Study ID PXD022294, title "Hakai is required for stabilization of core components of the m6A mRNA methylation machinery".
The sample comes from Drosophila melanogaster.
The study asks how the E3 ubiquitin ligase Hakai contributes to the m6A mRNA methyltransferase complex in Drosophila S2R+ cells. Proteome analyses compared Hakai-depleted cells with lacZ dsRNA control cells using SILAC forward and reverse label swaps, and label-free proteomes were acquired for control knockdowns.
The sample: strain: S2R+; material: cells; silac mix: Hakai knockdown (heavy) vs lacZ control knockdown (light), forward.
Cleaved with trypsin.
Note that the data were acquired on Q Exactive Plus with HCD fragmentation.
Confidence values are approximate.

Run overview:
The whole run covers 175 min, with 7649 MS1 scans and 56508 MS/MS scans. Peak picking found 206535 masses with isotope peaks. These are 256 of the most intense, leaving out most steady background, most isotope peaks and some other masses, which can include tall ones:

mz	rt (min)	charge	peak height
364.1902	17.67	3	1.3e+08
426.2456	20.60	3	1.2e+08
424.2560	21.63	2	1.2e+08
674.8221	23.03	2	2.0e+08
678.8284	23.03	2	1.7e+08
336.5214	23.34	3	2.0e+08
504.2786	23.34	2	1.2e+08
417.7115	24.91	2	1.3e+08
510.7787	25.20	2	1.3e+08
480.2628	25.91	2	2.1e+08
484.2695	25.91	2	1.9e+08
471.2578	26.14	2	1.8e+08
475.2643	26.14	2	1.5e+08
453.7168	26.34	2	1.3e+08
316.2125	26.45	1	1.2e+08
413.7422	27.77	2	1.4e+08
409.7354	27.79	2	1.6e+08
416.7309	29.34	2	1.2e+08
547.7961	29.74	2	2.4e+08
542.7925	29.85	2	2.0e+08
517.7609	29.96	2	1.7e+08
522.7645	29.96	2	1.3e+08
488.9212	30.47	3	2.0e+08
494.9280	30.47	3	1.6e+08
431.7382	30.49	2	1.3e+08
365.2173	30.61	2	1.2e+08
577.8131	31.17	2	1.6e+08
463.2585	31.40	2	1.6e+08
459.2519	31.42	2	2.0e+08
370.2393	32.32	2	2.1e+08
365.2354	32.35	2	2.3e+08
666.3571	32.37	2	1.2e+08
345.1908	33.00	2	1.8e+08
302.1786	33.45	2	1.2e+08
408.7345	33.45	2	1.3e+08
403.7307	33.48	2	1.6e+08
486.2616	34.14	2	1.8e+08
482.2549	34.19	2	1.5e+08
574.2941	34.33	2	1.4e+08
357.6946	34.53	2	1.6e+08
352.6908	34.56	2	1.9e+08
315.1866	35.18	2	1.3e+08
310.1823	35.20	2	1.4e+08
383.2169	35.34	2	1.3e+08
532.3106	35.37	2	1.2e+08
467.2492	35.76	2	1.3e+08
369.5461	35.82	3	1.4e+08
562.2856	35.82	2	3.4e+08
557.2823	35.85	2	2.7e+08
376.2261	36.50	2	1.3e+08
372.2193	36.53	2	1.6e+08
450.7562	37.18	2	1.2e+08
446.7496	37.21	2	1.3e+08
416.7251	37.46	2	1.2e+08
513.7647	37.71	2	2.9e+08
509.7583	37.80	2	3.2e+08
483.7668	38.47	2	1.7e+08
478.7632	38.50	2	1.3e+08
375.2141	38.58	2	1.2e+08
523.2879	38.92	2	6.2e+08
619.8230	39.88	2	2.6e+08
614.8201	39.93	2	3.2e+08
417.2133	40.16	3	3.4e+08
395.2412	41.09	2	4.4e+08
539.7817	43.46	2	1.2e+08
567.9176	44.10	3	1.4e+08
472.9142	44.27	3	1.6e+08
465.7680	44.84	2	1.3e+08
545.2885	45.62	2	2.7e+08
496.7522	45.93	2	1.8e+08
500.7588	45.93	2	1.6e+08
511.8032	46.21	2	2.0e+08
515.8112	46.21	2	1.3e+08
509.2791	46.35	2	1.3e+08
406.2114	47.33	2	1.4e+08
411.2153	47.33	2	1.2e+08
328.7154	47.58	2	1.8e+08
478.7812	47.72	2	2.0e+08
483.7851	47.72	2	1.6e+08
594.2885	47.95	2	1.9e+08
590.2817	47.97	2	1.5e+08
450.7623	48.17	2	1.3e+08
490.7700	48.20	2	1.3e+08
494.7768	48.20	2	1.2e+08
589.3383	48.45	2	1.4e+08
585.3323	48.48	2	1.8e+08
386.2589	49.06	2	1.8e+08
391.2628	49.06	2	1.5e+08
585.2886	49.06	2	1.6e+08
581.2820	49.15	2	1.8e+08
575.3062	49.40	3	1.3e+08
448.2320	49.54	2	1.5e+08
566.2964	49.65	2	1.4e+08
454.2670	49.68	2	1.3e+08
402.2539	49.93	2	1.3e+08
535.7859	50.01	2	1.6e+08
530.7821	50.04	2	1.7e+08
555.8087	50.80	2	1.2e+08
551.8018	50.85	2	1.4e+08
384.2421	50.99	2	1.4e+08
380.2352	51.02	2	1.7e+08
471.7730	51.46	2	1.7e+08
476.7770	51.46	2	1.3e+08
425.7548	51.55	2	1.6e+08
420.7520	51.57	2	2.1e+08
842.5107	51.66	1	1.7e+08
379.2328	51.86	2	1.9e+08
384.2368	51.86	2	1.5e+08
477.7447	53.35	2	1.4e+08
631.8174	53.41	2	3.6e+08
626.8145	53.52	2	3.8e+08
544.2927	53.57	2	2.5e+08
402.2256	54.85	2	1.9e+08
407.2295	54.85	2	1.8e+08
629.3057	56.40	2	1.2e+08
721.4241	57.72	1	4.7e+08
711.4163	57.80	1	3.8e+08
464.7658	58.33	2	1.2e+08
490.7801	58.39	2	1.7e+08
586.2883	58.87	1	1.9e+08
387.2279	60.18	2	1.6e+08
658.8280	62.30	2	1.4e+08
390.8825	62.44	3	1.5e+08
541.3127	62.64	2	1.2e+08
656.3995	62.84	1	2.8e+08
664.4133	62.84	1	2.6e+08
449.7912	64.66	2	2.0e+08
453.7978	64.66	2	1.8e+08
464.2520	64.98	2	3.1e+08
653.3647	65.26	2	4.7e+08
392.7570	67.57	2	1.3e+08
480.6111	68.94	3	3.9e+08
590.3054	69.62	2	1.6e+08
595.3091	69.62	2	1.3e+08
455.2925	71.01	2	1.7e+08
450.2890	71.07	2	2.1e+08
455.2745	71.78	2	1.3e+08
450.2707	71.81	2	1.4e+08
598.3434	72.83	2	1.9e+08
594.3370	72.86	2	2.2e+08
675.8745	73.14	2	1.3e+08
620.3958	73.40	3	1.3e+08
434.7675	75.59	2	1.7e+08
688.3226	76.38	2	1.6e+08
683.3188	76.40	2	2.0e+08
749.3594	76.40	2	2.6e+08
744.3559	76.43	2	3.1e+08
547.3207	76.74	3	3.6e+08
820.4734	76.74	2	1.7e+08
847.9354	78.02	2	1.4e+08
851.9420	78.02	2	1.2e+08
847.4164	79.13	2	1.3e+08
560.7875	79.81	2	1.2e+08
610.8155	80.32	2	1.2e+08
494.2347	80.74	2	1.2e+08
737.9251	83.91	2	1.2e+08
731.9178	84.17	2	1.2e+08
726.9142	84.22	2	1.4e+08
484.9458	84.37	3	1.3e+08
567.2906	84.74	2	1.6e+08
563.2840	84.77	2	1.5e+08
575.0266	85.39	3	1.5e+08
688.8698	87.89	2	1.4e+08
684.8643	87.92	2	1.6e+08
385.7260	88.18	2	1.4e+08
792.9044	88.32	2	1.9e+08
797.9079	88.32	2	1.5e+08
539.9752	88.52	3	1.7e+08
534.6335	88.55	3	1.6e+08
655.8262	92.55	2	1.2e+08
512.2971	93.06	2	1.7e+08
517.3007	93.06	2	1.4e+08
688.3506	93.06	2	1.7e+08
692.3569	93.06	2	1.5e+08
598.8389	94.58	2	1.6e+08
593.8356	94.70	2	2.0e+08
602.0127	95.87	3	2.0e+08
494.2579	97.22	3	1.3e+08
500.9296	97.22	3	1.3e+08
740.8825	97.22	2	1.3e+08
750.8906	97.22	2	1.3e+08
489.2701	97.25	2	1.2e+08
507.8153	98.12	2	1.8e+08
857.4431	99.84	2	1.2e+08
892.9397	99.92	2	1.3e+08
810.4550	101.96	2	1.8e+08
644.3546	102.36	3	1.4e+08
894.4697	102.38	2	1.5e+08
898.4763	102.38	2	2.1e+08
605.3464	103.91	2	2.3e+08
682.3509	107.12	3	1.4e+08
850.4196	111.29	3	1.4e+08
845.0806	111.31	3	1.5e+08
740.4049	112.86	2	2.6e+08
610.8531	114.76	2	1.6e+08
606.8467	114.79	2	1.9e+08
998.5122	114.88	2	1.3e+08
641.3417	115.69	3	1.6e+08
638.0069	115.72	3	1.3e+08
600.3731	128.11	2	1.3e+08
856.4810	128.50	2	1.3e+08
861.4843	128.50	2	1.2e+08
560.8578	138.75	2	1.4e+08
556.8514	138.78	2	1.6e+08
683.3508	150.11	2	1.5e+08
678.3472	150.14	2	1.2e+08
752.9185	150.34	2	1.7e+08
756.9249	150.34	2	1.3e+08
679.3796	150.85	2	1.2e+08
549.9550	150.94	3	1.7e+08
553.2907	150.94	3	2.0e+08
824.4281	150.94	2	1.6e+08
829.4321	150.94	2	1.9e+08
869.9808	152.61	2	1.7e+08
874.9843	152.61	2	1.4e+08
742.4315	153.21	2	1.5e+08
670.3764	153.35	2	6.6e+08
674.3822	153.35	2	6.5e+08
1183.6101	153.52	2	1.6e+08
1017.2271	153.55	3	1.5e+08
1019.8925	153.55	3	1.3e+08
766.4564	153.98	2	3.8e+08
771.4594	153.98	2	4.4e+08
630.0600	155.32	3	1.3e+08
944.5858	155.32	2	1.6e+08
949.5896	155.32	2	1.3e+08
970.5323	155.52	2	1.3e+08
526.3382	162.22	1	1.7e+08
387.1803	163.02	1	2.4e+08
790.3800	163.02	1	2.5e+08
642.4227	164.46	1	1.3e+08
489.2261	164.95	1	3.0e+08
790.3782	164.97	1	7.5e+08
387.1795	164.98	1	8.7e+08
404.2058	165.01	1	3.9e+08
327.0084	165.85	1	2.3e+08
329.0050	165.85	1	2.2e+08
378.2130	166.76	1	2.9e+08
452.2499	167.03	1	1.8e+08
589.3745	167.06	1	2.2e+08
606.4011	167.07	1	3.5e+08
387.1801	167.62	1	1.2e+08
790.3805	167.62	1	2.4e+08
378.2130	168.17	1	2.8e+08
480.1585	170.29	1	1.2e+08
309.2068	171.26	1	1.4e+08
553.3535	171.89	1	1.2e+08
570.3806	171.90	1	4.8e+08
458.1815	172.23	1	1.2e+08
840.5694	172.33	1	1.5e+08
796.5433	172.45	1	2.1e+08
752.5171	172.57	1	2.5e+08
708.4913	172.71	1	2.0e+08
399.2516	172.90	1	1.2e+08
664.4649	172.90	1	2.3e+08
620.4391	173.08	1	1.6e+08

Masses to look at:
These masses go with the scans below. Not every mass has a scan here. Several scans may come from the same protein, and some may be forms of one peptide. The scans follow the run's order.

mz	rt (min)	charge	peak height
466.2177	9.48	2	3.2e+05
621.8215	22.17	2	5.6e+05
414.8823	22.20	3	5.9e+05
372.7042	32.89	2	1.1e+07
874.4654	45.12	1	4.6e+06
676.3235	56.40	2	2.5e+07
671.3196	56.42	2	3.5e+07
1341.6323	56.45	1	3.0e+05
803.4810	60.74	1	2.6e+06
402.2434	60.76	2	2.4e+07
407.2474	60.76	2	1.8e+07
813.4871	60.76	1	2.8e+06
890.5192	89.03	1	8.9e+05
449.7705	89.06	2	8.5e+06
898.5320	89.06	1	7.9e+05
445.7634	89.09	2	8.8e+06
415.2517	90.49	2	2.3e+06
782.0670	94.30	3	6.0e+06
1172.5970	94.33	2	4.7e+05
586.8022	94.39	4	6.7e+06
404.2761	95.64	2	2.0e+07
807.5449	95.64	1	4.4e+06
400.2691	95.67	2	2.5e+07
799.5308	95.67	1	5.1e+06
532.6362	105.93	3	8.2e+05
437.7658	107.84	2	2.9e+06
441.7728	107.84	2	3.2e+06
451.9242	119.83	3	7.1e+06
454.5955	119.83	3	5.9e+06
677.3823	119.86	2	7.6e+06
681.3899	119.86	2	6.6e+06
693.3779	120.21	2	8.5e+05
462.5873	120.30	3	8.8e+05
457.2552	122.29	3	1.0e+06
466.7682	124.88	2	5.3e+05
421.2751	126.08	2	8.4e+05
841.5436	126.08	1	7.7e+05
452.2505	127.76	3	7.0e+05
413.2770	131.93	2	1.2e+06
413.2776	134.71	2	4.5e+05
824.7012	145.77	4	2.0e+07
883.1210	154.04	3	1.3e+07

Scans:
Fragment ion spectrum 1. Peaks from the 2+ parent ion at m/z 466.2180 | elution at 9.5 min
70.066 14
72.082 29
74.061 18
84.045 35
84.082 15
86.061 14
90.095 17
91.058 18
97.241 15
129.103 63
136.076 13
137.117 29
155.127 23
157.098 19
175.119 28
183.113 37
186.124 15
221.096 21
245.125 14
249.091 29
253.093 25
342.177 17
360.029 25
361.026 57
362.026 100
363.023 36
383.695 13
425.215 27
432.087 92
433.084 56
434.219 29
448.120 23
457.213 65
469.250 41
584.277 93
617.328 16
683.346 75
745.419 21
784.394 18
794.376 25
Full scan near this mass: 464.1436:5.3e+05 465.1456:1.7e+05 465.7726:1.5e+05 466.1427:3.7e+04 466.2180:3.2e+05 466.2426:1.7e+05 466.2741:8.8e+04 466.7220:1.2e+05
Match: M(ox)TVDGQEK(+8)
Reliability: very high
Fragment assignments:
- 155.127: y1+
- 469.250: y4+
- 584.277: y5+
- 683.346: y6+
- 342.177: y6++
- 784.394: y7+
- 249.091: b2+
- 137.117: y1-H2O+
- 383.695: y7-H2O++
- 221.096: a2+
- 434.219: parent-CH4SO++
- 457.213: parent-H2O++
- 72.082: immonium V
- 74.061: immonium T
- 84.045: immonium E-H2O

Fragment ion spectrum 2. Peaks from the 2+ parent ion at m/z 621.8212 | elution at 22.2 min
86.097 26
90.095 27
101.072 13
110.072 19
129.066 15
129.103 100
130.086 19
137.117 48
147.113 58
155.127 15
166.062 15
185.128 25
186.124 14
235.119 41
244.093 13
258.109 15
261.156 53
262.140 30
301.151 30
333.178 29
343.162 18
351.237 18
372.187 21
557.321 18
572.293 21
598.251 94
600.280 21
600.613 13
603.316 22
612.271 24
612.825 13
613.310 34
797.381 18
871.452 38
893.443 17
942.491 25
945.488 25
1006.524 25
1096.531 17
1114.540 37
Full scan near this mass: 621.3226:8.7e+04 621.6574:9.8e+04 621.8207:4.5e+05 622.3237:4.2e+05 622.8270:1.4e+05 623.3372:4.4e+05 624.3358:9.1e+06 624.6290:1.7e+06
Match: KGDAPAEQIADK
Reliability: very high
Fragment assignments:
- 147.113: y1+
- 262.140: y2+
- 333.178: y3+
- 871.452: y8+
- 942.491: y9+
- 1114.540: y11+
- 186.124: b2+
- 301.151: b3+
- 372.187: b4+
- 797.381: b8+
- 1096.531: b11+
- 129.103: y1-H2O+
- 130.086: y1-NH3+
- 893.443: b9-NH3+
- 613.310: parent-NH3++
- 244.093: internal GDA
- 86.097: immonium L/I
- 101.072: immonium Q

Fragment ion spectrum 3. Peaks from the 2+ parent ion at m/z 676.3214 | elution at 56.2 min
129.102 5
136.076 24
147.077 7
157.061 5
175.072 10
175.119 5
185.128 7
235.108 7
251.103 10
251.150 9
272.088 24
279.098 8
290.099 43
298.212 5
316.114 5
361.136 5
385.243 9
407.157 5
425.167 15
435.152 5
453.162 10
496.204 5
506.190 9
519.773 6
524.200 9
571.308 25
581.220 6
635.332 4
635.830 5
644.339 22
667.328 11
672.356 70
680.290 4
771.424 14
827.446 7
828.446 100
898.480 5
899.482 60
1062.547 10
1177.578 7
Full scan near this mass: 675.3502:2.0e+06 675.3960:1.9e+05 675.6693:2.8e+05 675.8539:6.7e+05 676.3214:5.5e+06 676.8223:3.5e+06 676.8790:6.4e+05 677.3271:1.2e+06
Match: SSDYAGVTGESLR(+10)
Reliability: very high
Fragment assignments:
- 185.128: y1+
- 298.212: y2+
- 385.243: y3+
- 571.308: y5+
- 672.356: y6+
- 771.424: y7+
- 828.446: y8+
- 899.482: y9+
- 1062.547: y10+
- 1177.578: y11+
- 175.072: b2+
- 290.099: b3+
- 453.162: b4+
- 524.200: b5+
- 581.220: b6+
- 680.290: b7+
- 157.061: b2-H2O+
- 272.088: b3-H2O+
- 435.152: b4-H2O+
- 506.190: b5-H2O+
- 147.077: a2+
- 425.167: a4+
- 496.204: a5+
- 235.108: internal YA
- 251.103: internal DY-CO
- 279.098: internal DY
- 407.157: internal DYAG
- 136.076: immonium Y

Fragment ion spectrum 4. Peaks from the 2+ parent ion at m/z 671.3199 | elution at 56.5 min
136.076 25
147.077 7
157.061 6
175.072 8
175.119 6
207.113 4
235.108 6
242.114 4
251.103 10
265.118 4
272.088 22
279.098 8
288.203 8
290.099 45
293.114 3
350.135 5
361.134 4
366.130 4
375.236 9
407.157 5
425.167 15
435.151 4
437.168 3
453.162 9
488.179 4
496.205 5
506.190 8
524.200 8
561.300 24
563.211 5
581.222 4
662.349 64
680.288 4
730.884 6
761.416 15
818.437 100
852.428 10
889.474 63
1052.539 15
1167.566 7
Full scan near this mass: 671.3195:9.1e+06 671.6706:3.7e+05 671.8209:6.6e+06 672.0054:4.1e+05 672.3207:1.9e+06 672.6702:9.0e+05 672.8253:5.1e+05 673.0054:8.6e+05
Compared with scan 3, this peptide measures about 10.00 Da lighter. Shared peaks include scan 3's b2+, b3+, b4+, b5+, b6+ and b7+. Moved by the same mass: that scan's y1+ to 175.119, y2+ to 288.203, y3+ to 375.236, y5+ to 561.300, y6+ to 662.349.
Match: SSDYAGVTGESLR
Reliability: very high
Fragment assignments:
- 175.119: y1+
- 288.203: y2+
- 375.236: y3+
- 561.300: y5+
- 662.349: y6+
- 761.416: y7+
- 818.437: y8+
- 889.474: y9+
- 1052.539: y10+
- 1167.566: y11+
- 175.072: b2+
- 290.099: b3+
- 453.162: b4+
- 524.200: b5+
- 581.222: b6+
- 680.288: b7+
- 157.061: b2-H2O+
- 272.088: b3-H2O+
- 435.151: b4-H2O+
- 506.190: b5-H2O+
- 563.211: b6-H2O+
- 147.077: a2+
- 425.167: a4+
- 496.205: a5+
- 207.113: internal YA-CO
- 235.108: internal YA
- 251.103: internal DY-CO
- 279.098: internal DY
- 350.135: internal DYA
- 366.130: internal SDY
- 407.157: internal DYAG
- 437.168: internal SDYA
- 136.076: immonium Y

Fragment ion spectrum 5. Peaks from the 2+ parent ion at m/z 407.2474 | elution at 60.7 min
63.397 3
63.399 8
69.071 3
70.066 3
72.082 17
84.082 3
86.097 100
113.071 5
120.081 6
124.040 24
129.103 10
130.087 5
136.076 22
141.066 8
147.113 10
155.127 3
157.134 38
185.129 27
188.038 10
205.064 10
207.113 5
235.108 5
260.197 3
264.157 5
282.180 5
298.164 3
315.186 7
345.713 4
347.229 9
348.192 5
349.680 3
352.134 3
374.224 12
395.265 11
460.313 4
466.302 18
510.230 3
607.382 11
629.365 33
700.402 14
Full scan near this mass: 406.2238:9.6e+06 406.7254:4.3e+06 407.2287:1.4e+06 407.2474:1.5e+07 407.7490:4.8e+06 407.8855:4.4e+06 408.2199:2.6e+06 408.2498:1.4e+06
Match: IAYALPR(+10)
Reliability: very high
Fragment assignments:
- 282.180: y2+
- 395.265: y3+
- 466.302: y4+
- 315.186: y5++
- 700.402: y6+
- 185.129: b2+
- 348.192: b3+
- 629.365: b6+
- 157.134: a2+
- 207.113: internal AY-CO
- 235.108: internal AY
- 70.066: immonium P
- 86.097: immonium L/I
- 136.076: immonium Y

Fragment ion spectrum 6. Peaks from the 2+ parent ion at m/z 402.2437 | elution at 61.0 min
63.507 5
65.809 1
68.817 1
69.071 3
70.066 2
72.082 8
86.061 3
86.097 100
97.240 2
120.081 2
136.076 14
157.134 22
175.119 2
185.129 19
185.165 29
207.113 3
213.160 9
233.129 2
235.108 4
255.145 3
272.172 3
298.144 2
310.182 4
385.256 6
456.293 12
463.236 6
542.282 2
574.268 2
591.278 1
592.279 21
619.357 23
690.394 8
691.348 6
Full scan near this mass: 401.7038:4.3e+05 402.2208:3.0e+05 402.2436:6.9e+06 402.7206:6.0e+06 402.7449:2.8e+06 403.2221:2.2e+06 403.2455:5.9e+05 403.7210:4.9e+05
Compared with scan 5, the neutral mass is about 10.01 Da lighter. Recurring here: scan 5's b2+. Moved by the same mass, divided by the ion's charge: that scan's y2+ to 272.172, y3+ to 385.256, y4+ to 456.293, y5++ to 310.182, y6+ to 690.394.
Match: IAYALPR
Reliability: very high
Fragment assignments:
- 175.119: y1+
- 272.172: y2+
- 385.256: y3+
- 456.293: y4+
- 619.357: y5+
- 310.182: y5++
- 690.394: y6+
- 185.129: b2+
- 255.145: y2-NH3+
- 157.134: a2+
- 207.113: internal AY-CO
- 235.108: internal AY
- 70.066: immonium P
- 86.097: immonium L/I
- 136.076: immonium Y

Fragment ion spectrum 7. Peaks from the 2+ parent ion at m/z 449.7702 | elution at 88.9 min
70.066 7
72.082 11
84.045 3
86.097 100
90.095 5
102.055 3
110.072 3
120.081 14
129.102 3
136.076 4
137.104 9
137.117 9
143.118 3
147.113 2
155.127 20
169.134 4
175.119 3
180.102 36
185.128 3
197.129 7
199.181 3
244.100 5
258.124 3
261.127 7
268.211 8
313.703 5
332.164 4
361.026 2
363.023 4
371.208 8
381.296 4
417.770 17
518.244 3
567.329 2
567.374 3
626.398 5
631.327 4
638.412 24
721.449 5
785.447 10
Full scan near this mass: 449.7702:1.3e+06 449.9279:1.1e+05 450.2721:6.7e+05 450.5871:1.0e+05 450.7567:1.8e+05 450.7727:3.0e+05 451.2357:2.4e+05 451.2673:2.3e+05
Match: LM(ox)AWLIK(+8)
Reliability: very high
Fragment assignments:
- 155.127: y1+
- 268.211: y2+
- 381.296: y3+
- 567.374: y4+
- 638.412: y5+
- 785.447: y6+
- 261.127: b2+
- 332.164: b3+
- 518.244: b4+
- 631.327: b5+
- 137.117: y1-H2O+
- 721.449: y6-CH4SO+
- 197.129: b2-CH4SO+
- 567.329: b5-CH4SO+
- 417.770: parent-CH4SO++
- 258.124: internal AW
- 371.208: internal AWL
- 86.097: immonium L/I

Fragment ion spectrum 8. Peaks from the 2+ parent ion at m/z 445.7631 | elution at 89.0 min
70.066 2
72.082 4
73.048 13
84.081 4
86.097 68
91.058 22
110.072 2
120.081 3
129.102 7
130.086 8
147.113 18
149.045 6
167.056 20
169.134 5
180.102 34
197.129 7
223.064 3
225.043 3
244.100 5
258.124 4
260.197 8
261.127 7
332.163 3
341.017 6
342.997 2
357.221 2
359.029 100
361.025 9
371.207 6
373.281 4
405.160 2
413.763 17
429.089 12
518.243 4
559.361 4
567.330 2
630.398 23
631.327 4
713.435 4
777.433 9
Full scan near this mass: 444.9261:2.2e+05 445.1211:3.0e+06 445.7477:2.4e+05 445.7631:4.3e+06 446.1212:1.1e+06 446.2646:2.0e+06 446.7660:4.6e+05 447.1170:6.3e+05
Relative to scan 7, this peptide measures about 8.01 Da lighter. The peaks in common include scan 7's b2+, b3+, b4+ and b5+. Shifted by that mass: that scan's y1+ to 147.113, y2+ to 260.197, y3+ to 373.281, y4+ to 559.361, y5+ to 630.398.
Match: LM(ox)AWLIK
Reliability: very high
Fragment assignments:
- 147.113: y1+
- 260.197: y2+
- 373.281: y3+
- 559.361: y4+
- 630.398: y5+
- 777.433: y6+
- 261.127: b2+
- 332.163: b3+
- 518.243: b4+
- 631.327: b5+
- 129.102: y1-H2O+
- 130.086: y1-NH3+
- 713.435: y6-CH4SO+
- 197.129: b2-CH4SO+
- 567.330: b5-CH4SO+
- 413.763: parent-CH4SO++
- 371.207: internal AWL
- 405.160: internal M(ox)AW
- 84.081: immonium K-NH3
- 86.097: immonium L/I

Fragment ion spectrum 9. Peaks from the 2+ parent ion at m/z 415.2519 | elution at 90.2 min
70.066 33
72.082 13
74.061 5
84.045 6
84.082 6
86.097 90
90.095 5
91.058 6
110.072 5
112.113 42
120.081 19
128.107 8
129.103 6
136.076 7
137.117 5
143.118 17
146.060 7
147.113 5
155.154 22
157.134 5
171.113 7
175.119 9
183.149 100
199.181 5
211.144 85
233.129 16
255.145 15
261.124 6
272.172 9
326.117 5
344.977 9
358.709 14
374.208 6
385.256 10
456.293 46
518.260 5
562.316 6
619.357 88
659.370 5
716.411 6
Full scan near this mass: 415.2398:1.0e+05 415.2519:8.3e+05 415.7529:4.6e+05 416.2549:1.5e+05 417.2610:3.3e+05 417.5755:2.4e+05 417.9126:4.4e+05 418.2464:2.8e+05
Match: unidentified

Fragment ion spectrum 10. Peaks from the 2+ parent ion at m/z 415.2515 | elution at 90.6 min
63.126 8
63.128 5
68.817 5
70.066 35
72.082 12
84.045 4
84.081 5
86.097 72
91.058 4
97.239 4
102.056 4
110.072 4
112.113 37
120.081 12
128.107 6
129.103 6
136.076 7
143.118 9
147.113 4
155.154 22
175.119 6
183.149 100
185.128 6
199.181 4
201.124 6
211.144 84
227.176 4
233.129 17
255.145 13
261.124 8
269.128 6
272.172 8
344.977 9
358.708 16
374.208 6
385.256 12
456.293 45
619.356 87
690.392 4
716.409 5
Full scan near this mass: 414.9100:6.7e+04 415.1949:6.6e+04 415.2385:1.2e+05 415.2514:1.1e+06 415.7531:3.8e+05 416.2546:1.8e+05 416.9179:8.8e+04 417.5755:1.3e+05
Compared with scan 6, the neutral mass is about 26.02 Da heavier. The peaks in common include that scan's y1+, y2+, y3+, y4+, y5+ and y6+. Moved by the same mass: that scan's b2+ to 211.144.
Match: (+26)-IAYALPR
Reliability: moderate
Fragment assignments:
- 175.119: y1+
- 272.172: y2+
- 385.256: y3+
- 456.293: y4+
- 619.356: y5+
- 690.392: y6+
- 211.144: b2+
- 374.208: b3+
- 255.145: y2-NH3+
- 112.113: a1+
- 183.149: a2+
- 185.128: internal AL
- 70.066: immonium P
- 86.097: immonium L/I
- 136.076: immonium Y

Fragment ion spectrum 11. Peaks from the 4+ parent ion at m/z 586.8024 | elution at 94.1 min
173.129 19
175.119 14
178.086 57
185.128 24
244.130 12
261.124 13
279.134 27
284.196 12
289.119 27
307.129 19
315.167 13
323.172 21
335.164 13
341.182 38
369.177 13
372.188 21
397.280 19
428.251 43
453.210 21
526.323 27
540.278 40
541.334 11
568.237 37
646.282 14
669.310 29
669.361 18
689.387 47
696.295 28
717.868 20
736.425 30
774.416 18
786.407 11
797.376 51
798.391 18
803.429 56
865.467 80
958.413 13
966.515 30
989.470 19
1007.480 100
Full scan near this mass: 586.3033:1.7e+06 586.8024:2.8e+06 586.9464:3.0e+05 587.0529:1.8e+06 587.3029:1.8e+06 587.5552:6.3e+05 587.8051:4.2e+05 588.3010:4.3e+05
Match: KGDAPAEQIADKIPLTQDYDR
Reliability: very high
Fragment assignments:
- 175.119: y1+
- 453.210: y3+
- 568.237: y4+
- 696.295: y5+
- 1007.480: y8+
- 717.868: y12++
- 372.188: b4+
- 540.278: b6+
- 335.164: b7++
- 797.376: b8+
- 669.361: b13++
- 989.470: y8-H2O+
- 178.086: b4-NH3++
- 185.128: internal IA
- 244.130: internal DK
- 315.167: internal ADK
- 369.177: internal APAE
- 428.251: internal IADK

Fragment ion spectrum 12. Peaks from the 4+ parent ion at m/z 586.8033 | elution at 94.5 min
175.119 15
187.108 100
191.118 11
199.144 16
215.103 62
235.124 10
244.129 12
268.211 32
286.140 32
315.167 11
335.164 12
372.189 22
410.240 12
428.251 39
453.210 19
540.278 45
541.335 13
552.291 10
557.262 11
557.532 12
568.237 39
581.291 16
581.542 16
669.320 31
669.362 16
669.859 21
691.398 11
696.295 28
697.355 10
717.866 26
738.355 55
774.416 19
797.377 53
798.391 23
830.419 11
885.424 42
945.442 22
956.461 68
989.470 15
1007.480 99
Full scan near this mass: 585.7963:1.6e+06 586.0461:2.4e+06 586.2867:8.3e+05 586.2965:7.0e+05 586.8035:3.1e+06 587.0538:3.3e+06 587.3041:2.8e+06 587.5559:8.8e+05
Same precursor as scan 11 and at about the same time. Shared peaks include scan 11's b8+, b13++, y1+, y3+, y4+, y5+, y8+ and y12++.
Match: KGDAPAEQIADKIPLTQDYDR
Reliability: very high
Fragment assignments:
- 175.119: y1+
- 453.210: y3+
- 568.237: y4+
- 696.295: y5+
- 1007.480: y8+
- 717.866: y12++
- 372.189: b4+
- 235.124: b5++
- 540.278: b6+
- 669.320: b7+
- 335.164: b7++
- 797.377: b8+
- 669.362: b13++
- 989.470: y8-H2O+
- 244.129: internal DK
- 315.167: internal ADK
- 428.251: internal IADK
- 669.859: b13++ M+1

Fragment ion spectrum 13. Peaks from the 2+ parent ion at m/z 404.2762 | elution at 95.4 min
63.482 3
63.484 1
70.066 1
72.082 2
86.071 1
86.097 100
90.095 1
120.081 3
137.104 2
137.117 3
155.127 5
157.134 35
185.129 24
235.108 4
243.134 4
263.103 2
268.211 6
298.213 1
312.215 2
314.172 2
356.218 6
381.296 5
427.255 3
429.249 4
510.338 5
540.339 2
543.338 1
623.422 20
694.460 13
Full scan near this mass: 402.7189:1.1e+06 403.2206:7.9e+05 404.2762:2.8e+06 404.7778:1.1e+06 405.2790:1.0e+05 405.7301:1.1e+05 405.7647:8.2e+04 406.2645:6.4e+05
Match: LALELLK(+8)
Reliability: very high
Fragment assignments:
- 155.127: y1+
- 268.211: y2+
- 381.296: y3+
- 510.338: y4+
- 623.422: y5+
- 312.215: y5++
- 694.460: y6+
- 185.129: b2+
- 298.213: b3+
- 427.255: b4+
- 540.339: b5+
- 137.117: y1-H2O+
- 157.134: a2+
- 243.134: internal LE
- 314.172: internal ALE
- 356.218: internal LEL
- 86.097: immonium L/I

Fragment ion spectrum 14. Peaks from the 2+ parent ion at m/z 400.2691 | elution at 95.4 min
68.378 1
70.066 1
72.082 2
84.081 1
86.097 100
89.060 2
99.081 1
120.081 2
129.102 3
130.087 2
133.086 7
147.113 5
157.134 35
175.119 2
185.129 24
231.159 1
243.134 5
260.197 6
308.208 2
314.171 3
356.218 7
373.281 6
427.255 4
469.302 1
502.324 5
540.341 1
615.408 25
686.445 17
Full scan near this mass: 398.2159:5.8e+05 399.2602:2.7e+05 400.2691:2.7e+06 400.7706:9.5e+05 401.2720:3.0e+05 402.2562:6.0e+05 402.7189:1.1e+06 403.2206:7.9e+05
Relative to scan 13, this peptide measures about 8.01 Da lighter. The peaks in common include that scan's b2+, b4+ and b5+. Moved by the same mass: scan 13's y1+ to 147.113, y2+ to 260.197, y3+ to 373.281, y4+ to 502.324, y5+ to 615.408.
Match: LALELLK
Reliability: very high
Fragment assignments:
- 147.113: y1+
- 260.197: y2+
- 373.281: y3+
- 502.324: y4+
- 615.408: y5+
- 308.208: y5++
- 686.445: y6+
- 185.129: b2+
- 427.255: b4+
- 540.341: b5+
- 129.102: y1-H2O+
- 130.087: y1-NH3+
- 157.134: a2+
- 243.134: internal LE
- 314.171: internal ALE
- 356.218: internal LEL
- 469.302: internal LELL
- 84.081: immonium K-NH3
- 86.097: immonium L/I

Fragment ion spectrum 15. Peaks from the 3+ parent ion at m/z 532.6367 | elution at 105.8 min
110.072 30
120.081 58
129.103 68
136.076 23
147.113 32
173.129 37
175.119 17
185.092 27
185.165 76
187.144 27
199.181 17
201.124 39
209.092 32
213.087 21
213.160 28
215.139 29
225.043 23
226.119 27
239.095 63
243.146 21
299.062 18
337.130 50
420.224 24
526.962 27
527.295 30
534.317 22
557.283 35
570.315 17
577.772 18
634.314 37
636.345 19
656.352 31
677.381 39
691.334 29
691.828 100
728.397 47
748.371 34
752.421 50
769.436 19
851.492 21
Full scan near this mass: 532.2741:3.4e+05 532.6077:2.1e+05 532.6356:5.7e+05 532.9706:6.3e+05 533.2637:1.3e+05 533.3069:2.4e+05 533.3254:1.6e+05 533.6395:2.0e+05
Match: NKTLIEQLVHWSK
Reliability: very high
Fragment assignments:
- 147.113: y1+
- 420.224: y3+
- 557.283: y4+
- 656.352: y5+
- 769.436: y6+
- 570.315: y9++
- 677.381: y11++
- 243.146: b2+
- 129.103: y1-H2O+
- 226.119: b2-NH3+
- 526.962: parent-NH3+++
- 110.072: immonium H
- 527.295: parent-NH3+++ M+1

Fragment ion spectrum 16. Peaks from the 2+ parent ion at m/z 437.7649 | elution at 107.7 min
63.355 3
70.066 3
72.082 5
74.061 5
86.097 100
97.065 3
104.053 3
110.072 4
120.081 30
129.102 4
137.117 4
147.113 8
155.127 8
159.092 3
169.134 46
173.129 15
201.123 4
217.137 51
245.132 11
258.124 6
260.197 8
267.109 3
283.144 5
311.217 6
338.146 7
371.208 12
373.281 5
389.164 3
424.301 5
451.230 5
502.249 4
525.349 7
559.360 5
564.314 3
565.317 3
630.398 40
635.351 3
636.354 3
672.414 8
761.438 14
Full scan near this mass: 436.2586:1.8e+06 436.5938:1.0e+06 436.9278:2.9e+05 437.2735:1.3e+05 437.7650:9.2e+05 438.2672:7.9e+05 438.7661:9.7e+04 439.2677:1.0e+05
Compared with scan 8, the neutral mass is about 16.00 Da lighter. The peaks in common include scan 8's y1+, y2+, y3+, y4+ and y5+. Moved by the same mass: that scan's b2+ to 245.132, b4+ to 502.249, y6+ to 761.438.
Match: LMAWLIK
Reliability: very high
Fragment assignments:
- 147.113: y1+
- 260.197: y2+
- 373.281: y3+
- 559.360: y4+
- 630.398: y5+
- 761.438: y6+
- 245.132: b2+
- 502.249: b4+
- 129.102: y1-H2O+
- 217.137: a2+
- 258.124: internal AW
- 371.208: internal AWL
- 389.164: internal MAW
- 86.097: immonium L/I
- 104.053: immonium M
- 159.092: immonium W

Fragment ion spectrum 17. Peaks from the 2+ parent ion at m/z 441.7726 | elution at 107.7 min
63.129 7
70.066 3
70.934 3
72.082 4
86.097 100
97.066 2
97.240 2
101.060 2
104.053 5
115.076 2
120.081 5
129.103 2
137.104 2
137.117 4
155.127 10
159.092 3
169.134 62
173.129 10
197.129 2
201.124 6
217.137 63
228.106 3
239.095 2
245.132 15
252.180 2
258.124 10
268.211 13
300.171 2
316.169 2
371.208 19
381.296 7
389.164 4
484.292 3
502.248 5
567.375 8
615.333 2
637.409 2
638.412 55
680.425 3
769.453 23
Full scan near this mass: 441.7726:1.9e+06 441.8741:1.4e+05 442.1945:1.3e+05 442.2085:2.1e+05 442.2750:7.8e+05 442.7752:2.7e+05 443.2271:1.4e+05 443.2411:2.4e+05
Compared with scan 16, this peptide measures about 8.02 Da heavier. Shared peaks include scan 16's b2+ and b4+. Shifted by that mass: that scan's y1+ to 155.127, y2+ to 268.211, y3+ to 381.296, y4+ to 567.375, y5+ to 638.412.
Match: LMAWLIK(+8)
Reliability: very high
Fragment assignments:
- 155.127: y1+
- 268.211: y2+
- 381.296: y3+
- 567.375: y4+
- 638.412: y5+
- 769.453: y6+
- 245.132: b2+
- 316.169: b3+
- 502.248: b4+
- 615.333: b5+
- 137.117: y1-H2O+
- 217.137: a2+
- 258.124: internal AW
- 300.171: internal WL
- 371.208: internal AWL
- 389.164: internal MAW
- 484.292: internal AWLI
- 86.097: immonium L/I
- 104.053: immonium M
- 159.092: immonium W

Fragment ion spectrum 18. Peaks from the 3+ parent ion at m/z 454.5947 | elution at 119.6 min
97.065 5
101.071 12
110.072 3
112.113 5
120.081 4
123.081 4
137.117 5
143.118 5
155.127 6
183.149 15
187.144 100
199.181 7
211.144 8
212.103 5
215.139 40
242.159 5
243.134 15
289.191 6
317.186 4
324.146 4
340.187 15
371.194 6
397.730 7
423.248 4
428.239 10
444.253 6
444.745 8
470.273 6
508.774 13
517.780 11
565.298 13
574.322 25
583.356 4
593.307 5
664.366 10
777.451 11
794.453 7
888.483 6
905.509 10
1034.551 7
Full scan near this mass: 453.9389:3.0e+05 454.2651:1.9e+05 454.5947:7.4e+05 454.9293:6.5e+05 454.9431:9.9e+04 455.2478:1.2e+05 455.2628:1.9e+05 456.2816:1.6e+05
Match: TLIEQLVHWSK(+8)
Reliability: very high
Fragment assignments:
- 155.127: y1+
- 242.159: y2+
- 428.239: y3+
- 565.298: y4+
- 664.366: y5+
- 777.451: y6+
- 905.509: y7+
- 1034.551: y8+
- 517.780: y8++
- 574.322: y9++
- 215.139: b2+
- 137.117: y1-H2O+
- 888.483: y7-NH3+
- 444.253: y7-H2O++
- 444.745: y7-NH3++
- 508.774: y8-H2O++
- 187.144: a2+
- 243.134: internal IE
- 324.146: internal HW
- 371.194: internal IEQ
- 101.071: immonium Q
- 110.072: immonium H

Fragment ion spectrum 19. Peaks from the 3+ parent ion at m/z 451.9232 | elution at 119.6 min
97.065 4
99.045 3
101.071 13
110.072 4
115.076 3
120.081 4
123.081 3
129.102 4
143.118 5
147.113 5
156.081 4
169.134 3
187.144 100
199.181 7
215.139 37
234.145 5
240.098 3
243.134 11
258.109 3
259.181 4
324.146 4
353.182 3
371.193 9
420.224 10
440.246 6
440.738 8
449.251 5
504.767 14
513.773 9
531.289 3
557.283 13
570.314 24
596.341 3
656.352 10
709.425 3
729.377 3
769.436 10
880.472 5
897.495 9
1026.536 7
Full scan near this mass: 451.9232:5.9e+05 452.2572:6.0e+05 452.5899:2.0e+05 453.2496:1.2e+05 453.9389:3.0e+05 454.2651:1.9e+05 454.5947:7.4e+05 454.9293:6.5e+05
Compared with scan 18, this peptide measures about 8.01 Da lighter. The peaks in common include scan 18's b2+. Shifted by that mass: scan 18's y1+ to 147.113, y2+ to 234.145, y3+ to 420.224, y4+ to 557.283, y5+ to 656.352.
Match: TLIEQLVHWSK
Reliability: very high
Fragment assignments:
- 147.113: y1+
- 234.145: y2+
- 420.224: y3+
- 557.283: y4+
- 656.352: y5+
- 769.436: y6+
- 897.495: y7+
- 449.251: y7++
- 1026.536: y8+
- 513.773: y8++
- 570.314: y9++
- 215.139: b2+
- 129.102: y1-H2O+
- 880.472: y7-NH3+
- 440.246: y7-H2O++
- 440.738: y7-NH3++
- 504.767: y8-H2O++
- 187.144: a2+
- 240.098: internal EQ-H2O
- 243.134: internal IE
- 258.109: internal EQ
- 324.146: internal HW
- 353.182: internal IEQ-H2O
- 371.193: internal IEQ
- 101.071: immonium Q
- 110.072: immonium H

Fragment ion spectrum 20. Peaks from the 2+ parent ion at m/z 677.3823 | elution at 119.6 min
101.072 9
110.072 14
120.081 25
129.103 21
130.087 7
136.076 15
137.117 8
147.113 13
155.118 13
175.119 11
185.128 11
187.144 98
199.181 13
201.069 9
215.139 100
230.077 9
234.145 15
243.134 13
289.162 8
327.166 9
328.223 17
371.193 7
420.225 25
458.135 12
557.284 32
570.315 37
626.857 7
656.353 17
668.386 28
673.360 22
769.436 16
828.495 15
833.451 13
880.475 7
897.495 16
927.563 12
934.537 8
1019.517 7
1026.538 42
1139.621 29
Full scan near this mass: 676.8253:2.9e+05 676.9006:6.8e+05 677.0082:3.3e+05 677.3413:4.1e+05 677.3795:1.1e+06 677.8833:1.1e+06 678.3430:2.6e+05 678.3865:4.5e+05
Same neutral mass as scan 19, at another charge and at about the same time. Shared peaks include that scan's y2+, y3+, y4+, y5+, y6+, y7+, y8+ and y9++.
Match: TLIEQLVHWSK
Reliability: very high
Fragment assignments:
- 147.113: y1+
- 234.145: y2+
- 420.225: y3+
- 557.284: y4+
- 656.353: y5+
- 769.436: y6+
- 897.495: y7+
- 1026.538: y8+
- 1139.621: y9+
- 570.315: y9++
- 626.857: y10++
- 215.139: b2+
- 328.223: b3+
- 934.537: b8+
- 129.103: y1-H2O+
- 130.087: y1-NH3+
- 880.475: y7-NH3+
- 187.144: a2+
- 243.134: internal IE
- 371.193: internal IEQ
- 101.072: immonium Q
- 110.072: immonium H

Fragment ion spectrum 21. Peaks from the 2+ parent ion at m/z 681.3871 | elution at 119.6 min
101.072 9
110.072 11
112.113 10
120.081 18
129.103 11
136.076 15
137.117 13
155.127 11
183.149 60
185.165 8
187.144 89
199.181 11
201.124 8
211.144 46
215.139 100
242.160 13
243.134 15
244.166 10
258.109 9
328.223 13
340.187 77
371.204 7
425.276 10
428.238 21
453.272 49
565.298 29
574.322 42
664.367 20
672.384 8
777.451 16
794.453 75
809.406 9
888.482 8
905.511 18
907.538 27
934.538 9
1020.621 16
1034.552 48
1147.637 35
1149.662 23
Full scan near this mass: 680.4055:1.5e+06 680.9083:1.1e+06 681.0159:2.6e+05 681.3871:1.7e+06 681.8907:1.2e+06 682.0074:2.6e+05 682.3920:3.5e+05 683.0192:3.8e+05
The same neutral mass as scan 18, in a different charge state and at about the same time. Shared peaks include scan 18's y2+, y3+, y4+, y5+, y6+, y7+, y8+ and y9++.
Match: TLIEQLVHWSK(+8)
Reliability: very high
Fragment assignments:
- 155.127: y1+
- 242.160: y2+
- 428.238: y3+
- 565.298: y4+
- 664.367: y5+
- 777.451: y6+
- 905.511: y7+
- 1034.552: y8+
- 1147.637: y9+
- 574.322: y9++
- 215.139: b2+
- 328.223: b3+
- 934.538: b8+
- 137.117: y1-H2O+
- 888.482: y7-NH3+
- 187.144: a2+
- 672.384: parent-H2O++
- 243.134: internal IE
- 258.109: internal EQ
- 101.072: immonium Q
- 110.072: immonium H

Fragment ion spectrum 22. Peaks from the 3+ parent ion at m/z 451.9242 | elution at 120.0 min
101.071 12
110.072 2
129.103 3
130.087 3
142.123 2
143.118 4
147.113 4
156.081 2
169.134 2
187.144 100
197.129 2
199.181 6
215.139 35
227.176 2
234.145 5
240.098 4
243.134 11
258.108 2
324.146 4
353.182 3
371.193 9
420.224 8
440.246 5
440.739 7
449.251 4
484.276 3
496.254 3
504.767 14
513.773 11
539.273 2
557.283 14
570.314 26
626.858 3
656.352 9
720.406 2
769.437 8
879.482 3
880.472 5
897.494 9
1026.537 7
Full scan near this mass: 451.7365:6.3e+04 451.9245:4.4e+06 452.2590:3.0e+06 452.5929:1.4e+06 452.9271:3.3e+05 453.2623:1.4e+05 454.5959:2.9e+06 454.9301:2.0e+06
The same neutral mass as scan 20, in a different charge state and at about the same time. Recurring here: scan 20's y3+, y4+, y5+, y6+, y7+, y8+, y9++ and y10++.
Match: TLIEQLVHWSK
Reliability: very high
Fragment assignments:
- 147.113: y1+
- 234.145: y2+
- 420.224: y3+
- 557.283: y4+
- 656.352: y5+
- 769.437: y6+
- 897.494: y7+
- 449.251: y7++
- 1026.537: y8+
- 513.773: y8++
- 570.314: y9++
- 626.858: y10++
- 215.139: b2+
- 129.103: y1-H2O+
- 130.087: y1-NH3+
- 539.273: y4-H2O+
- 879.482: y7-H2O+
- 880.472: y7-NH3+
- 440.246: y7-H2O++
- 440.739: y7-NH3++
- 504.767: y8-H2O++
- 197.129: b2-H2O+
- 187.144: a2+
- 199.181: internal LI-CO
- 227.176: internal LI
- 240.098: internal EQ-H2O
- 243.134: internal IE
- 258.108: internal EQ
- 324.146: internal HW
- 353.182: internal IEQ-H2O
- 371.193: internal IEQ
- 484.276: internal LIEQ
- 101.071: immonium Q
- 110.072: immonium H

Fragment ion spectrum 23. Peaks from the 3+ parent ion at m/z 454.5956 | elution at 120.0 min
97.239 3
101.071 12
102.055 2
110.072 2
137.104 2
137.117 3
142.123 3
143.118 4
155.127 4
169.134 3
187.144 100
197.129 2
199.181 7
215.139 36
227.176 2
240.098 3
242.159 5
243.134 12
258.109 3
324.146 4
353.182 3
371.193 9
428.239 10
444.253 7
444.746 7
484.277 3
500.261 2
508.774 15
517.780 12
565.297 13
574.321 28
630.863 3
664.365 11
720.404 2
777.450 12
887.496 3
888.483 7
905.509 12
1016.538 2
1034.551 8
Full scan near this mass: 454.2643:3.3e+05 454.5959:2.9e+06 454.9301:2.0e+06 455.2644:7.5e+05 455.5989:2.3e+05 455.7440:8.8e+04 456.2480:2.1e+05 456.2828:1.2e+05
The same precursor as scan 18 and at about the same time. The peaks in common include scan 18's y3+, y4+, y5+, y6+, y7+, y8+, y8++ and y9++.
Match: TLIEQLVHWSK(+8)
Reliability: very high
Fragment assignments:
- 155.127: y1+
- 242.159: y2+
- 428.239: y3+
- 565.297: y4+
- 664.365: y5+
- 777.450: y6+
- 905.509: y7+
- 1034.551: y8+
- 517.780: y8++
- 574.321: y9++
- 630.863: y10++
- 215.139: b2+
- 137.117: y1-H2O+
- 887.496: y7-H2O+
- 888.483: y7-NH3+
- 444.253: y7-H2O++
- 444.746: y7-NH3++
- 1016.538: y8-H2O+
- 508.774: y8-H2O++
- 197.129: b2-H2O+
- 187.144: a2+
- 199.181: internal LI-CO
- 227.176: internal LI
- 240.098: internal EQ-H2O
- 243.134: internal IE
- 258.109: internal EQ
- 324.146: internal HW
- 353.182: internal IEQ-H2O
- 371.193: internal IEQ
- 484.277: internal LIEQ
- 101.071: immonium Q
- 102.055: immonium E
- 110.072: immonium H

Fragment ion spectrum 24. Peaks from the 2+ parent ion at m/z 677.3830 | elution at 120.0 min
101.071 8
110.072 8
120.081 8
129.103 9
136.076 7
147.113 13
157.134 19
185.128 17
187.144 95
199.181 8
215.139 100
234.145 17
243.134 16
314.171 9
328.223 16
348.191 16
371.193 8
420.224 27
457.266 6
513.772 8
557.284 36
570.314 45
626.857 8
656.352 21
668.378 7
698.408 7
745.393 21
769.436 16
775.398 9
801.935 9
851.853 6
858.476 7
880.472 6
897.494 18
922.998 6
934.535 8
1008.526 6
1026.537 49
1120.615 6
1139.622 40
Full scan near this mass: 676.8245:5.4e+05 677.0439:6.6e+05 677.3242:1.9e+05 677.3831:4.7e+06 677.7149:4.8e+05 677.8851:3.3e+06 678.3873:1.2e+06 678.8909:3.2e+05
Same neutral mass as scan 22, at another charge and at about the same time. The peaks in common include scan 22's y4+, y5+, y6+, y7+, y8+, y8++, y9++ and y10++.
Match: TLIEQLVHWSK
Reliability: very high
Fragment assignments:
- 147.113: y1+
- 234.145: y2+
- 420.224: y3+
- 557.284: y4+
- 656.352: y5+
- 769.436: y6+
- 897.494: y7+
- 1026.537: y8+
- 513.772: y8++
- 1139.622: y9+
- 570.314: y9++
- 626.857: y10++
- 215.139: b2+
- 328.223: b3+
- 457.266: b4+
- 698.408: b6+
- 934.535: b8+
- 1120.615: b9+
- 129.103: y1-H2O+
- 880.472: y7-NH3+
- 1008.526: y8-H2O+
- 187.144: a2+
- 668.378: parent-H2O++
- 243.134: internal IE
- 371.193: internal IEQ
- 101.071: immonium Q
- 110.072: immonium H

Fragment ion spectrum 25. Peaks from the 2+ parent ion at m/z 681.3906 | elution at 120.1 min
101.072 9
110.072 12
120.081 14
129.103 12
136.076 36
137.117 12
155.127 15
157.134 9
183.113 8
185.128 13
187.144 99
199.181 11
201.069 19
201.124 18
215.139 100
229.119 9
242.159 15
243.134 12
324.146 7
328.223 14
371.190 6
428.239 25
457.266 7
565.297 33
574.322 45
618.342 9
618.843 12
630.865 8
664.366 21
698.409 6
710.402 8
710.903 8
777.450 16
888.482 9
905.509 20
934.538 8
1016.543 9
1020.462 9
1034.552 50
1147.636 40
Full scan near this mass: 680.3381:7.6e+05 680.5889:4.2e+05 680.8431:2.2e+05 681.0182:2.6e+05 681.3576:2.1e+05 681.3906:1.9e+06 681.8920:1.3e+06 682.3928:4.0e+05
The same neutral mass as scan 23, in a different charge state and at about the same time. The peaks in common include scan 23's y3+, y4+, y5+, y6+, y7+, y8+, y9++ and y10++.
Match: TLIEQLVHWSK(+8)
Reliability: very high
Fragment assignments:
- 155.127: y1+
- 242.159: y2+
- 428.239: y3+
- 565.297: y4+
- 664.366: y5+
- 777.450: y6+
- 905.509: y7+
- 1034.552: y8+
- 1147.636: y9+
- 574.322: y9++
- 630.865: y10++
- 215.139: b2+
- 328.223: b3+
- 457.266: b4+
- 698.409: b6+
- 934.538: b8+
- 137.117: y1-H2O+
- 888.482: y7-NH3+
- 1016.543: y8-H2O+
- 187.144: a2+
- 243.134: internal IE
- 324.146: internal HW
- 101.072: immonium Q
- 110.072: immonium H

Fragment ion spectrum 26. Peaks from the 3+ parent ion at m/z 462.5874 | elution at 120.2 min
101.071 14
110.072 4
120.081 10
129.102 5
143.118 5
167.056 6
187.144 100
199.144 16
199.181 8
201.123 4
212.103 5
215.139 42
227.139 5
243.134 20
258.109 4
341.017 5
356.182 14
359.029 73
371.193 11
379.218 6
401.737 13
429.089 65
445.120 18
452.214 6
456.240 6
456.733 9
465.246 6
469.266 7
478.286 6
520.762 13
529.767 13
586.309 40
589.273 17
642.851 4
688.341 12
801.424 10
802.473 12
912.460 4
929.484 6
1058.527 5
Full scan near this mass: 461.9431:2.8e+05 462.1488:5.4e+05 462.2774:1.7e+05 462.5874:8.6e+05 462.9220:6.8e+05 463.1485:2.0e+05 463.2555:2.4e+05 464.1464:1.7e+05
Relative to scan 24, the neutral mass is about 31.99 Da heavier. Shared peaks include that scan's b2+. Shifted by that mass: that scan's y3+ to 452.214, y4+ to 589.273, y5+ to 688.341, y6+ to 801.424, y7+ to 929.484.
Match: TLIEQLVHW(diox)SK
Reliability: high
Fragment assignments:
- 452.214: y3+
- 589.273: y4+
- 688.341: y5+
- 801.424: y6+
- 929.484: y7+
- 465.246: y7++
- 1058.527: y8+
- 529.767: y8++
- 586.309: y9++
- 642.851: y10++
- 215.139: b2+
- 129.102: y1-H2O+
- 912.460: y7-NH3+
- 456.240: y7-H2O++
- 456.733: y7-NH3++
- 520.762: y8-H2O++
- 187.144: a2+
- 243.134: internal IE
- 258.109: internal EQ
- 371.193: internal IEQ
- 101.071: immonium Q
- 110.072: immonium H

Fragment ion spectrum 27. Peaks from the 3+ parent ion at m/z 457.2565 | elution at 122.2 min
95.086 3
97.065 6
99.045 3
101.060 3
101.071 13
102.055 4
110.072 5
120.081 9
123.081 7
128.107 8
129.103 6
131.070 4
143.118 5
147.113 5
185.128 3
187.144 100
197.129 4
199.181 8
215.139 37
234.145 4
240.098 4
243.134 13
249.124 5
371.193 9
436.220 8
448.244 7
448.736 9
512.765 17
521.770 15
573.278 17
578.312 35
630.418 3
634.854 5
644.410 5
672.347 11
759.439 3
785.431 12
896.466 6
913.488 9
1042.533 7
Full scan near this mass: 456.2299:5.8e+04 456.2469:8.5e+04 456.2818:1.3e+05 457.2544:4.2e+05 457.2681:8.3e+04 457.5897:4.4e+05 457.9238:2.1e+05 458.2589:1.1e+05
Relative to scan 24, this peptide measures about 16.00 Da heavier. The peaks in common include scan 24's b2+, y1+ and y2+. Shifted by that mass: that scan's y3+ to 436.220, y4+ to 573.278, y5+ to 672.347, y6+ to 785.431, y7+ to 913.488.
Match: TLIEQLVHW(ox)SK
Reliability: high
Fragment assignments:
- 147.113: y1+
- 234.145: y2+
- 436.220: y3+
- 573.278: y4+
- 672.347: y5+
- 785.431: y6+
- 913.488: y7+
- 1042.533: y8+
- 521.770: y8++
- 578.312: y9++
- 634.854: y10++
- 215.139: b2+
- 129.103: y1-H2O+
- 896.466: y7-NH3+
- 448.244: y7-H2O++
- 448.736: y7-NH3++
- 512.765: y8-H2O++
- 197.129: b2-H2O+
- 187.144: a2+
- 243.134: internal IE
- 371.193: internal IEQ
- 101.071: immonium Q
- 102.055: immonium E
- 110.072: immonium H

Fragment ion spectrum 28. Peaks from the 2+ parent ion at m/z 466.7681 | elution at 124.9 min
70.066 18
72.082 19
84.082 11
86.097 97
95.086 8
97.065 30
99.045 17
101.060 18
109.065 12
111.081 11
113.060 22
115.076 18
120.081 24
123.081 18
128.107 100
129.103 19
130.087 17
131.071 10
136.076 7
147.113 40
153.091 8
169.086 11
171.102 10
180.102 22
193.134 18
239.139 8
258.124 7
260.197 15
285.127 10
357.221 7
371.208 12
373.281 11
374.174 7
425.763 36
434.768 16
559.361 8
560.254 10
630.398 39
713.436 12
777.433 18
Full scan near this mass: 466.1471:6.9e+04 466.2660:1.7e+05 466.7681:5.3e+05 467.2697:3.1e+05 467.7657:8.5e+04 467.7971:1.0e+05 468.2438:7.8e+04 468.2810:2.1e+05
Against scan 8, the neutral mass is about 42.01 Da heavier. Shared peaks include scan 8's y1+, y2+, y3+, y4+, y5+ and y6+. Moved by the same mass: that scan's b3+ to 374.174, b4+ to 560.254.
Match: (ac)-LM(ox)AWLIK
Reliability: high
Fragment assignments:
- 147.113: y1+
- 260.197: y2+
- 373.281: y3+
- 559.361: y4+
- 630.398: y5+
- 777.433: y6+
- 374.174: b3+
- 560.254: b4+
- 129.103: y1-H2O+
- 130.087: y1-NH3+
- 713.436: y6-CH4SO+
- 239.139: b2-CH4SO+
- 285.127: b2-H2O+
- 128.107: a1+
- 434.768: parent-CH4SO++
- 258.124: internal AW
- 371.208: internal AWL
- 84.082: immonium K-NH3
- 86.097: immonium L/I

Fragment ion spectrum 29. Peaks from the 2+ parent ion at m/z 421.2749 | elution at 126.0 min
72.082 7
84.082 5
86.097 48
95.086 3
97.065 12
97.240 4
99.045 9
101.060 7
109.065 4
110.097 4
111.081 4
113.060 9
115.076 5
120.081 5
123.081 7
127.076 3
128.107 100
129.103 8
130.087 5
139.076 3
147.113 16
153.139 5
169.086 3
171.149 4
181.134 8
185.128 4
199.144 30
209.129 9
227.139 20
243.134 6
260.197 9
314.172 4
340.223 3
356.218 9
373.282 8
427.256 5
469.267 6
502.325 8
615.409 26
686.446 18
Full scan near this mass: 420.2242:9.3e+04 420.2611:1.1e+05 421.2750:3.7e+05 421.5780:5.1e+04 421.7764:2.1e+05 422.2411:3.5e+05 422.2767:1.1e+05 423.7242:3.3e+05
Against scan 14, this peptide measures about 42.01 Da heavier. The peaks in common include that scan's y1+, y2+, y3+, y4+, y5+ and y6+. Moved by the same mass: that scan's b2+ to 227.139, b4+ to 469.267.
Match: (ac)-LALELLK
Reliability: high
Fragment assignments:
- 147.113: y1+
- 260.197: y2+
- 373.282: y3+
- 502.325: y4+
- 615.409: y5+
- 686.446: y6+
- 227.139: b2+
- 340.223: b3+
- 469.267: b4+
- 129.103: y1-H2O+
- 130.087: y1-NH3+
- 209.129: b2-H2O+
- 128.107: a1+
- 199.144: a2+
- 185.128: internal AL
- 243.134: internal LE
- 314.172: internal ALE
- 356.218: internal LEL
- 427.256: internal ALEL
- 84.082: immonium K-NH3
- 86.097: immonium L/I

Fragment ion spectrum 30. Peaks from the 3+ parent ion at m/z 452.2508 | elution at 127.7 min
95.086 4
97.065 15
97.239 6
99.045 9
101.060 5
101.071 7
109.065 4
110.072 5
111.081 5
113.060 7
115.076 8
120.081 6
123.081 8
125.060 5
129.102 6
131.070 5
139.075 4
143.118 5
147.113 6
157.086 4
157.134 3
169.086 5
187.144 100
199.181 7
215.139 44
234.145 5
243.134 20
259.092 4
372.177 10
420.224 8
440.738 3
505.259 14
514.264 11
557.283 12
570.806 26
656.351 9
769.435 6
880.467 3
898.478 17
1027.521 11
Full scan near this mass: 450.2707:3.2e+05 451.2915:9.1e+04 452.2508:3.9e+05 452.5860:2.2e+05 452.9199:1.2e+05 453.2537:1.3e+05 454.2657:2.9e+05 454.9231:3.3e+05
Against scan 24, the neutral mass is about 0.98 Da heavier. Shared peaks include scan 24's b2+, y1+, y2+, y3+, y4+, y5+ and y6+. Shifted by that mass, divided by the ion's charge: scan 24's y7+ to 898.478, y8+ to 1027.521, y8++ to 514.264, y9++ to 570.806.
Match: TLIEQ(deam)LVHWSK
Reliability: very high
Fragment assignments:
- 147.113: y1+
- 234.145: y2+
- 420.224: y3+
- 557.283: y4+
- 656.351: y5+
- 769.435: y6+
- 898.478: y7+
- 1027.521: y8+
- 514.264: y8++
- 570.806: y9++
- 215.139: b2+
- 129.102: y1-H2O+
- 880.467: y7-H2O+
- 440.738: y7-H2O++
- 505.259: y8-H2O++
- 187.144: a2+
- 243.134: internal IE
- 259.092: internal EQ(deam)
- 372.177: internal IEQ(deam)
- 110.072: immonium H

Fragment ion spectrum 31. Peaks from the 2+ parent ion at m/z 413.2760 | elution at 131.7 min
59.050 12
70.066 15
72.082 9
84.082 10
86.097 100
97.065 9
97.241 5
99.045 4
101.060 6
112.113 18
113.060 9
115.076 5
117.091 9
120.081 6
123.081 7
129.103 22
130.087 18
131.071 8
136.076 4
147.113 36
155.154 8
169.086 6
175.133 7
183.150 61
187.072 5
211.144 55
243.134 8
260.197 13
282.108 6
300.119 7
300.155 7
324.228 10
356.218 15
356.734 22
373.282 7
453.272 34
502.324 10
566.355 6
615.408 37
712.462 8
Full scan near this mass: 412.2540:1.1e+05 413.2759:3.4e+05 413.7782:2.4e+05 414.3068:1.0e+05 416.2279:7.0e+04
Match: no confident match

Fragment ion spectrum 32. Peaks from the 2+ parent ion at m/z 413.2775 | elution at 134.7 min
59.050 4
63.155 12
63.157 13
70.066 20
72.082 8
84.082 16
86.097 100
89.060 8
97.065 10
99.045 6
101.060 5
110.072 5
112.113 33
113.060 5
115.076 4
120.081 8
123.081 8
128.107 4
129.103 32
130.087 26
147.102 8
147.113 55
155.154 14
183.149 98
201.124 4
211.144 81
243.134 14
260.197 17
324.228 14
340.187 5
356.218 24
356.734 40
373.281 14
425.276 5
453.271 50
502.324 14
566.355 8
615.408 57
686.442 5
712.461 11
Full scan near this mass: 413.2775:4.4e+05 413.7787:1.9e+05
Against scan 14, the neutral mass is about 26.02 Da heavier. Shared peaks include that scan's y1+, y2+, y3+, y4+, y5+ and y6+. Shifted by that mass: scan 14's b2+ to 211.144, b4+ to 453.271, b5+ to 566.355.
Match: (+26)-LALELLK
Reliability: high
Fragment assignments:
- 147.113: y1+
- 260.197: y2+
- 373.281: y3+
- 502.324: y4+
- 615.408: y5+
- 686.442: y6+
- 211.144: b2+
- 324.228: b3+
- 453.271: b4+
- 566.355: b5+
- 129.103: y1-H2O+
- 130.087: y1-NH3+
- 112.113: a1+
- 183.149: a2+
- 425.276: a4+
- 243.134: internal LE
- 356.218: internal LEL
- 84.082: immonium K-NH3
- 86.097: immonium L/I

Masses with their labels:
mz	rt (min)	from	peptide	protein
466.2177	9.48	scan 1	M(ox)TVDGQEK(+8)	vimar
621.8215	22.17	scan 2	KGDAPAEQIADK	vimar
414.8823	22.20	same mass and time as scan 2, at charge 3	KGDAPAEQIADK	vimar
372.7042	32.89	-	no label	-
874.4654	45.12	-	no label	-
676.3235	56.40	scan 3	SSDYAGVTGESLR(+10)	vimar
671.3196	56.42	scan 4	SSDYAGVTGESLR	vimar
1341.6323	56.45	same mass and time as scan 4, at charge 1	SSDYAGVTGESLR	vimar
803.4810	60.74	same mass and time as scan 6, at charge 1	IAYALPR	vimar
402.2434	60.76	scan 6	IAYALPR	vimar
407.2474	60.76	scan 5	IAYALPR(+10)	vimar
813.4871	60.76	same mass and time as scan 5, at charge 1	IAYALPR(+10)	vimar
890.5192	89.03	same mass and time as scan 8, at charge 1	LM(ox)AWLIK	vimar
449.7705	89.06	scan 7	LM(ox)AWLIK(+8)	vimar
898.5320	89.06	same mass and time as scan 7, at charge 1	LM(ox)AWLIK(+8)	vimar
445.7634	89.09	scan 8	LM(ox)AWLIK	vimar
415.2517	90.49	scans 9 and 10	(+26)-IAYALPR (uncertain)	vimar, if the peptide is right
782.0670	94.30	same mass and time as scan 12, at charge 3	KGDAPAEQIADKIPLTQDYDR	vimar
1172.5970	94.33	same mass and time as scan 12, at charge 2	KGDAPAEQIADKIPLTQDYDR	vimar
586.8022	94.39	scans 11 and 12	KGDAPAEQIADKIPLTQDYDR	vimar
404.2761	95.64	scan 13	LALELLK(+8)	vimar (or a close relative)
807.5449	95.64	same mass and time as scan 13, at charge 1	LALELLK(+8)	vimar (or a close relative)
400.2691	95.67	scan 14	LALELLK	vimar (or a close relative)
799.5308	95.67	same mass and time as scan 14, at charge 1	LALELLK	vimar (or a close relative)
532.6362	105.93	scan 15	NKTLIEQLVHWSK	vimar
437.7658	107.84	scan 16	LMAWLIK	vimar
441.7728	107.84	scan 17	LMAWLIK(+8)	vimar
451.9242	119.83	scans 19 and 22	TLIEQLVHWSK	vimar
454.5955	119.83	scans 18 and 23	TLIEQLVHWSK(+8)	vimar
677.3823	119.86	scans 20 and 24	TLIEQLVHWSK	vimar
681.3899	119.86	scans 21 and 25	TLIEQLVHWSK(+8)	vimar
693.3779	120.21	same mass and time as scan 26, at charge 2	TLIEQLVHW(diox)SK	vimar
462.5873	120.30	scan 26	TLIEQLVHW(diox)SK	vimar
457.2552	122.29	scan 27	TLIEQLVHW(ox)SK	vimar
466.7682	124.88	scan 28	(ac)-LM(ox)AWLIK	vimar
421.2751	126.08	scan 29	(ac)-LALELLK	vimar (or a close relative)
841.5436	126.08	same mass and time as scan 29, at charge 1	(ac)-LALELLK	vimar (or a close relative)
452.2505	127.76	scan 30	TLIEQ(deam)LVHWSK	vimar
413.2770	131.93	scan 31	no label	-
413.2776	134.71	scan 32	(+26)-LALELLK	vimar (or a close relative)
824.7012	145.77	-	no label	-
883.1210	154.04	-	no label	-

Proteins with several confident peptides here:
- Scans 1, 2, 3, 4, 5, 6, 7, 8, 11, 12, 13, 14, 15, 16, 17, 18, 19, 20, 21, 22, 23, 24, 25, 26, 27, 28, 29, 30 and 32: 9 peptides of GTPase-GDP dissociation stimulator vimar (vimar, A1Z6S7). These scans cover residues 429-476 and 483-510 of its 635 residues. 1 of the peptides could also come from a close relative. Scan 10 may belong here too.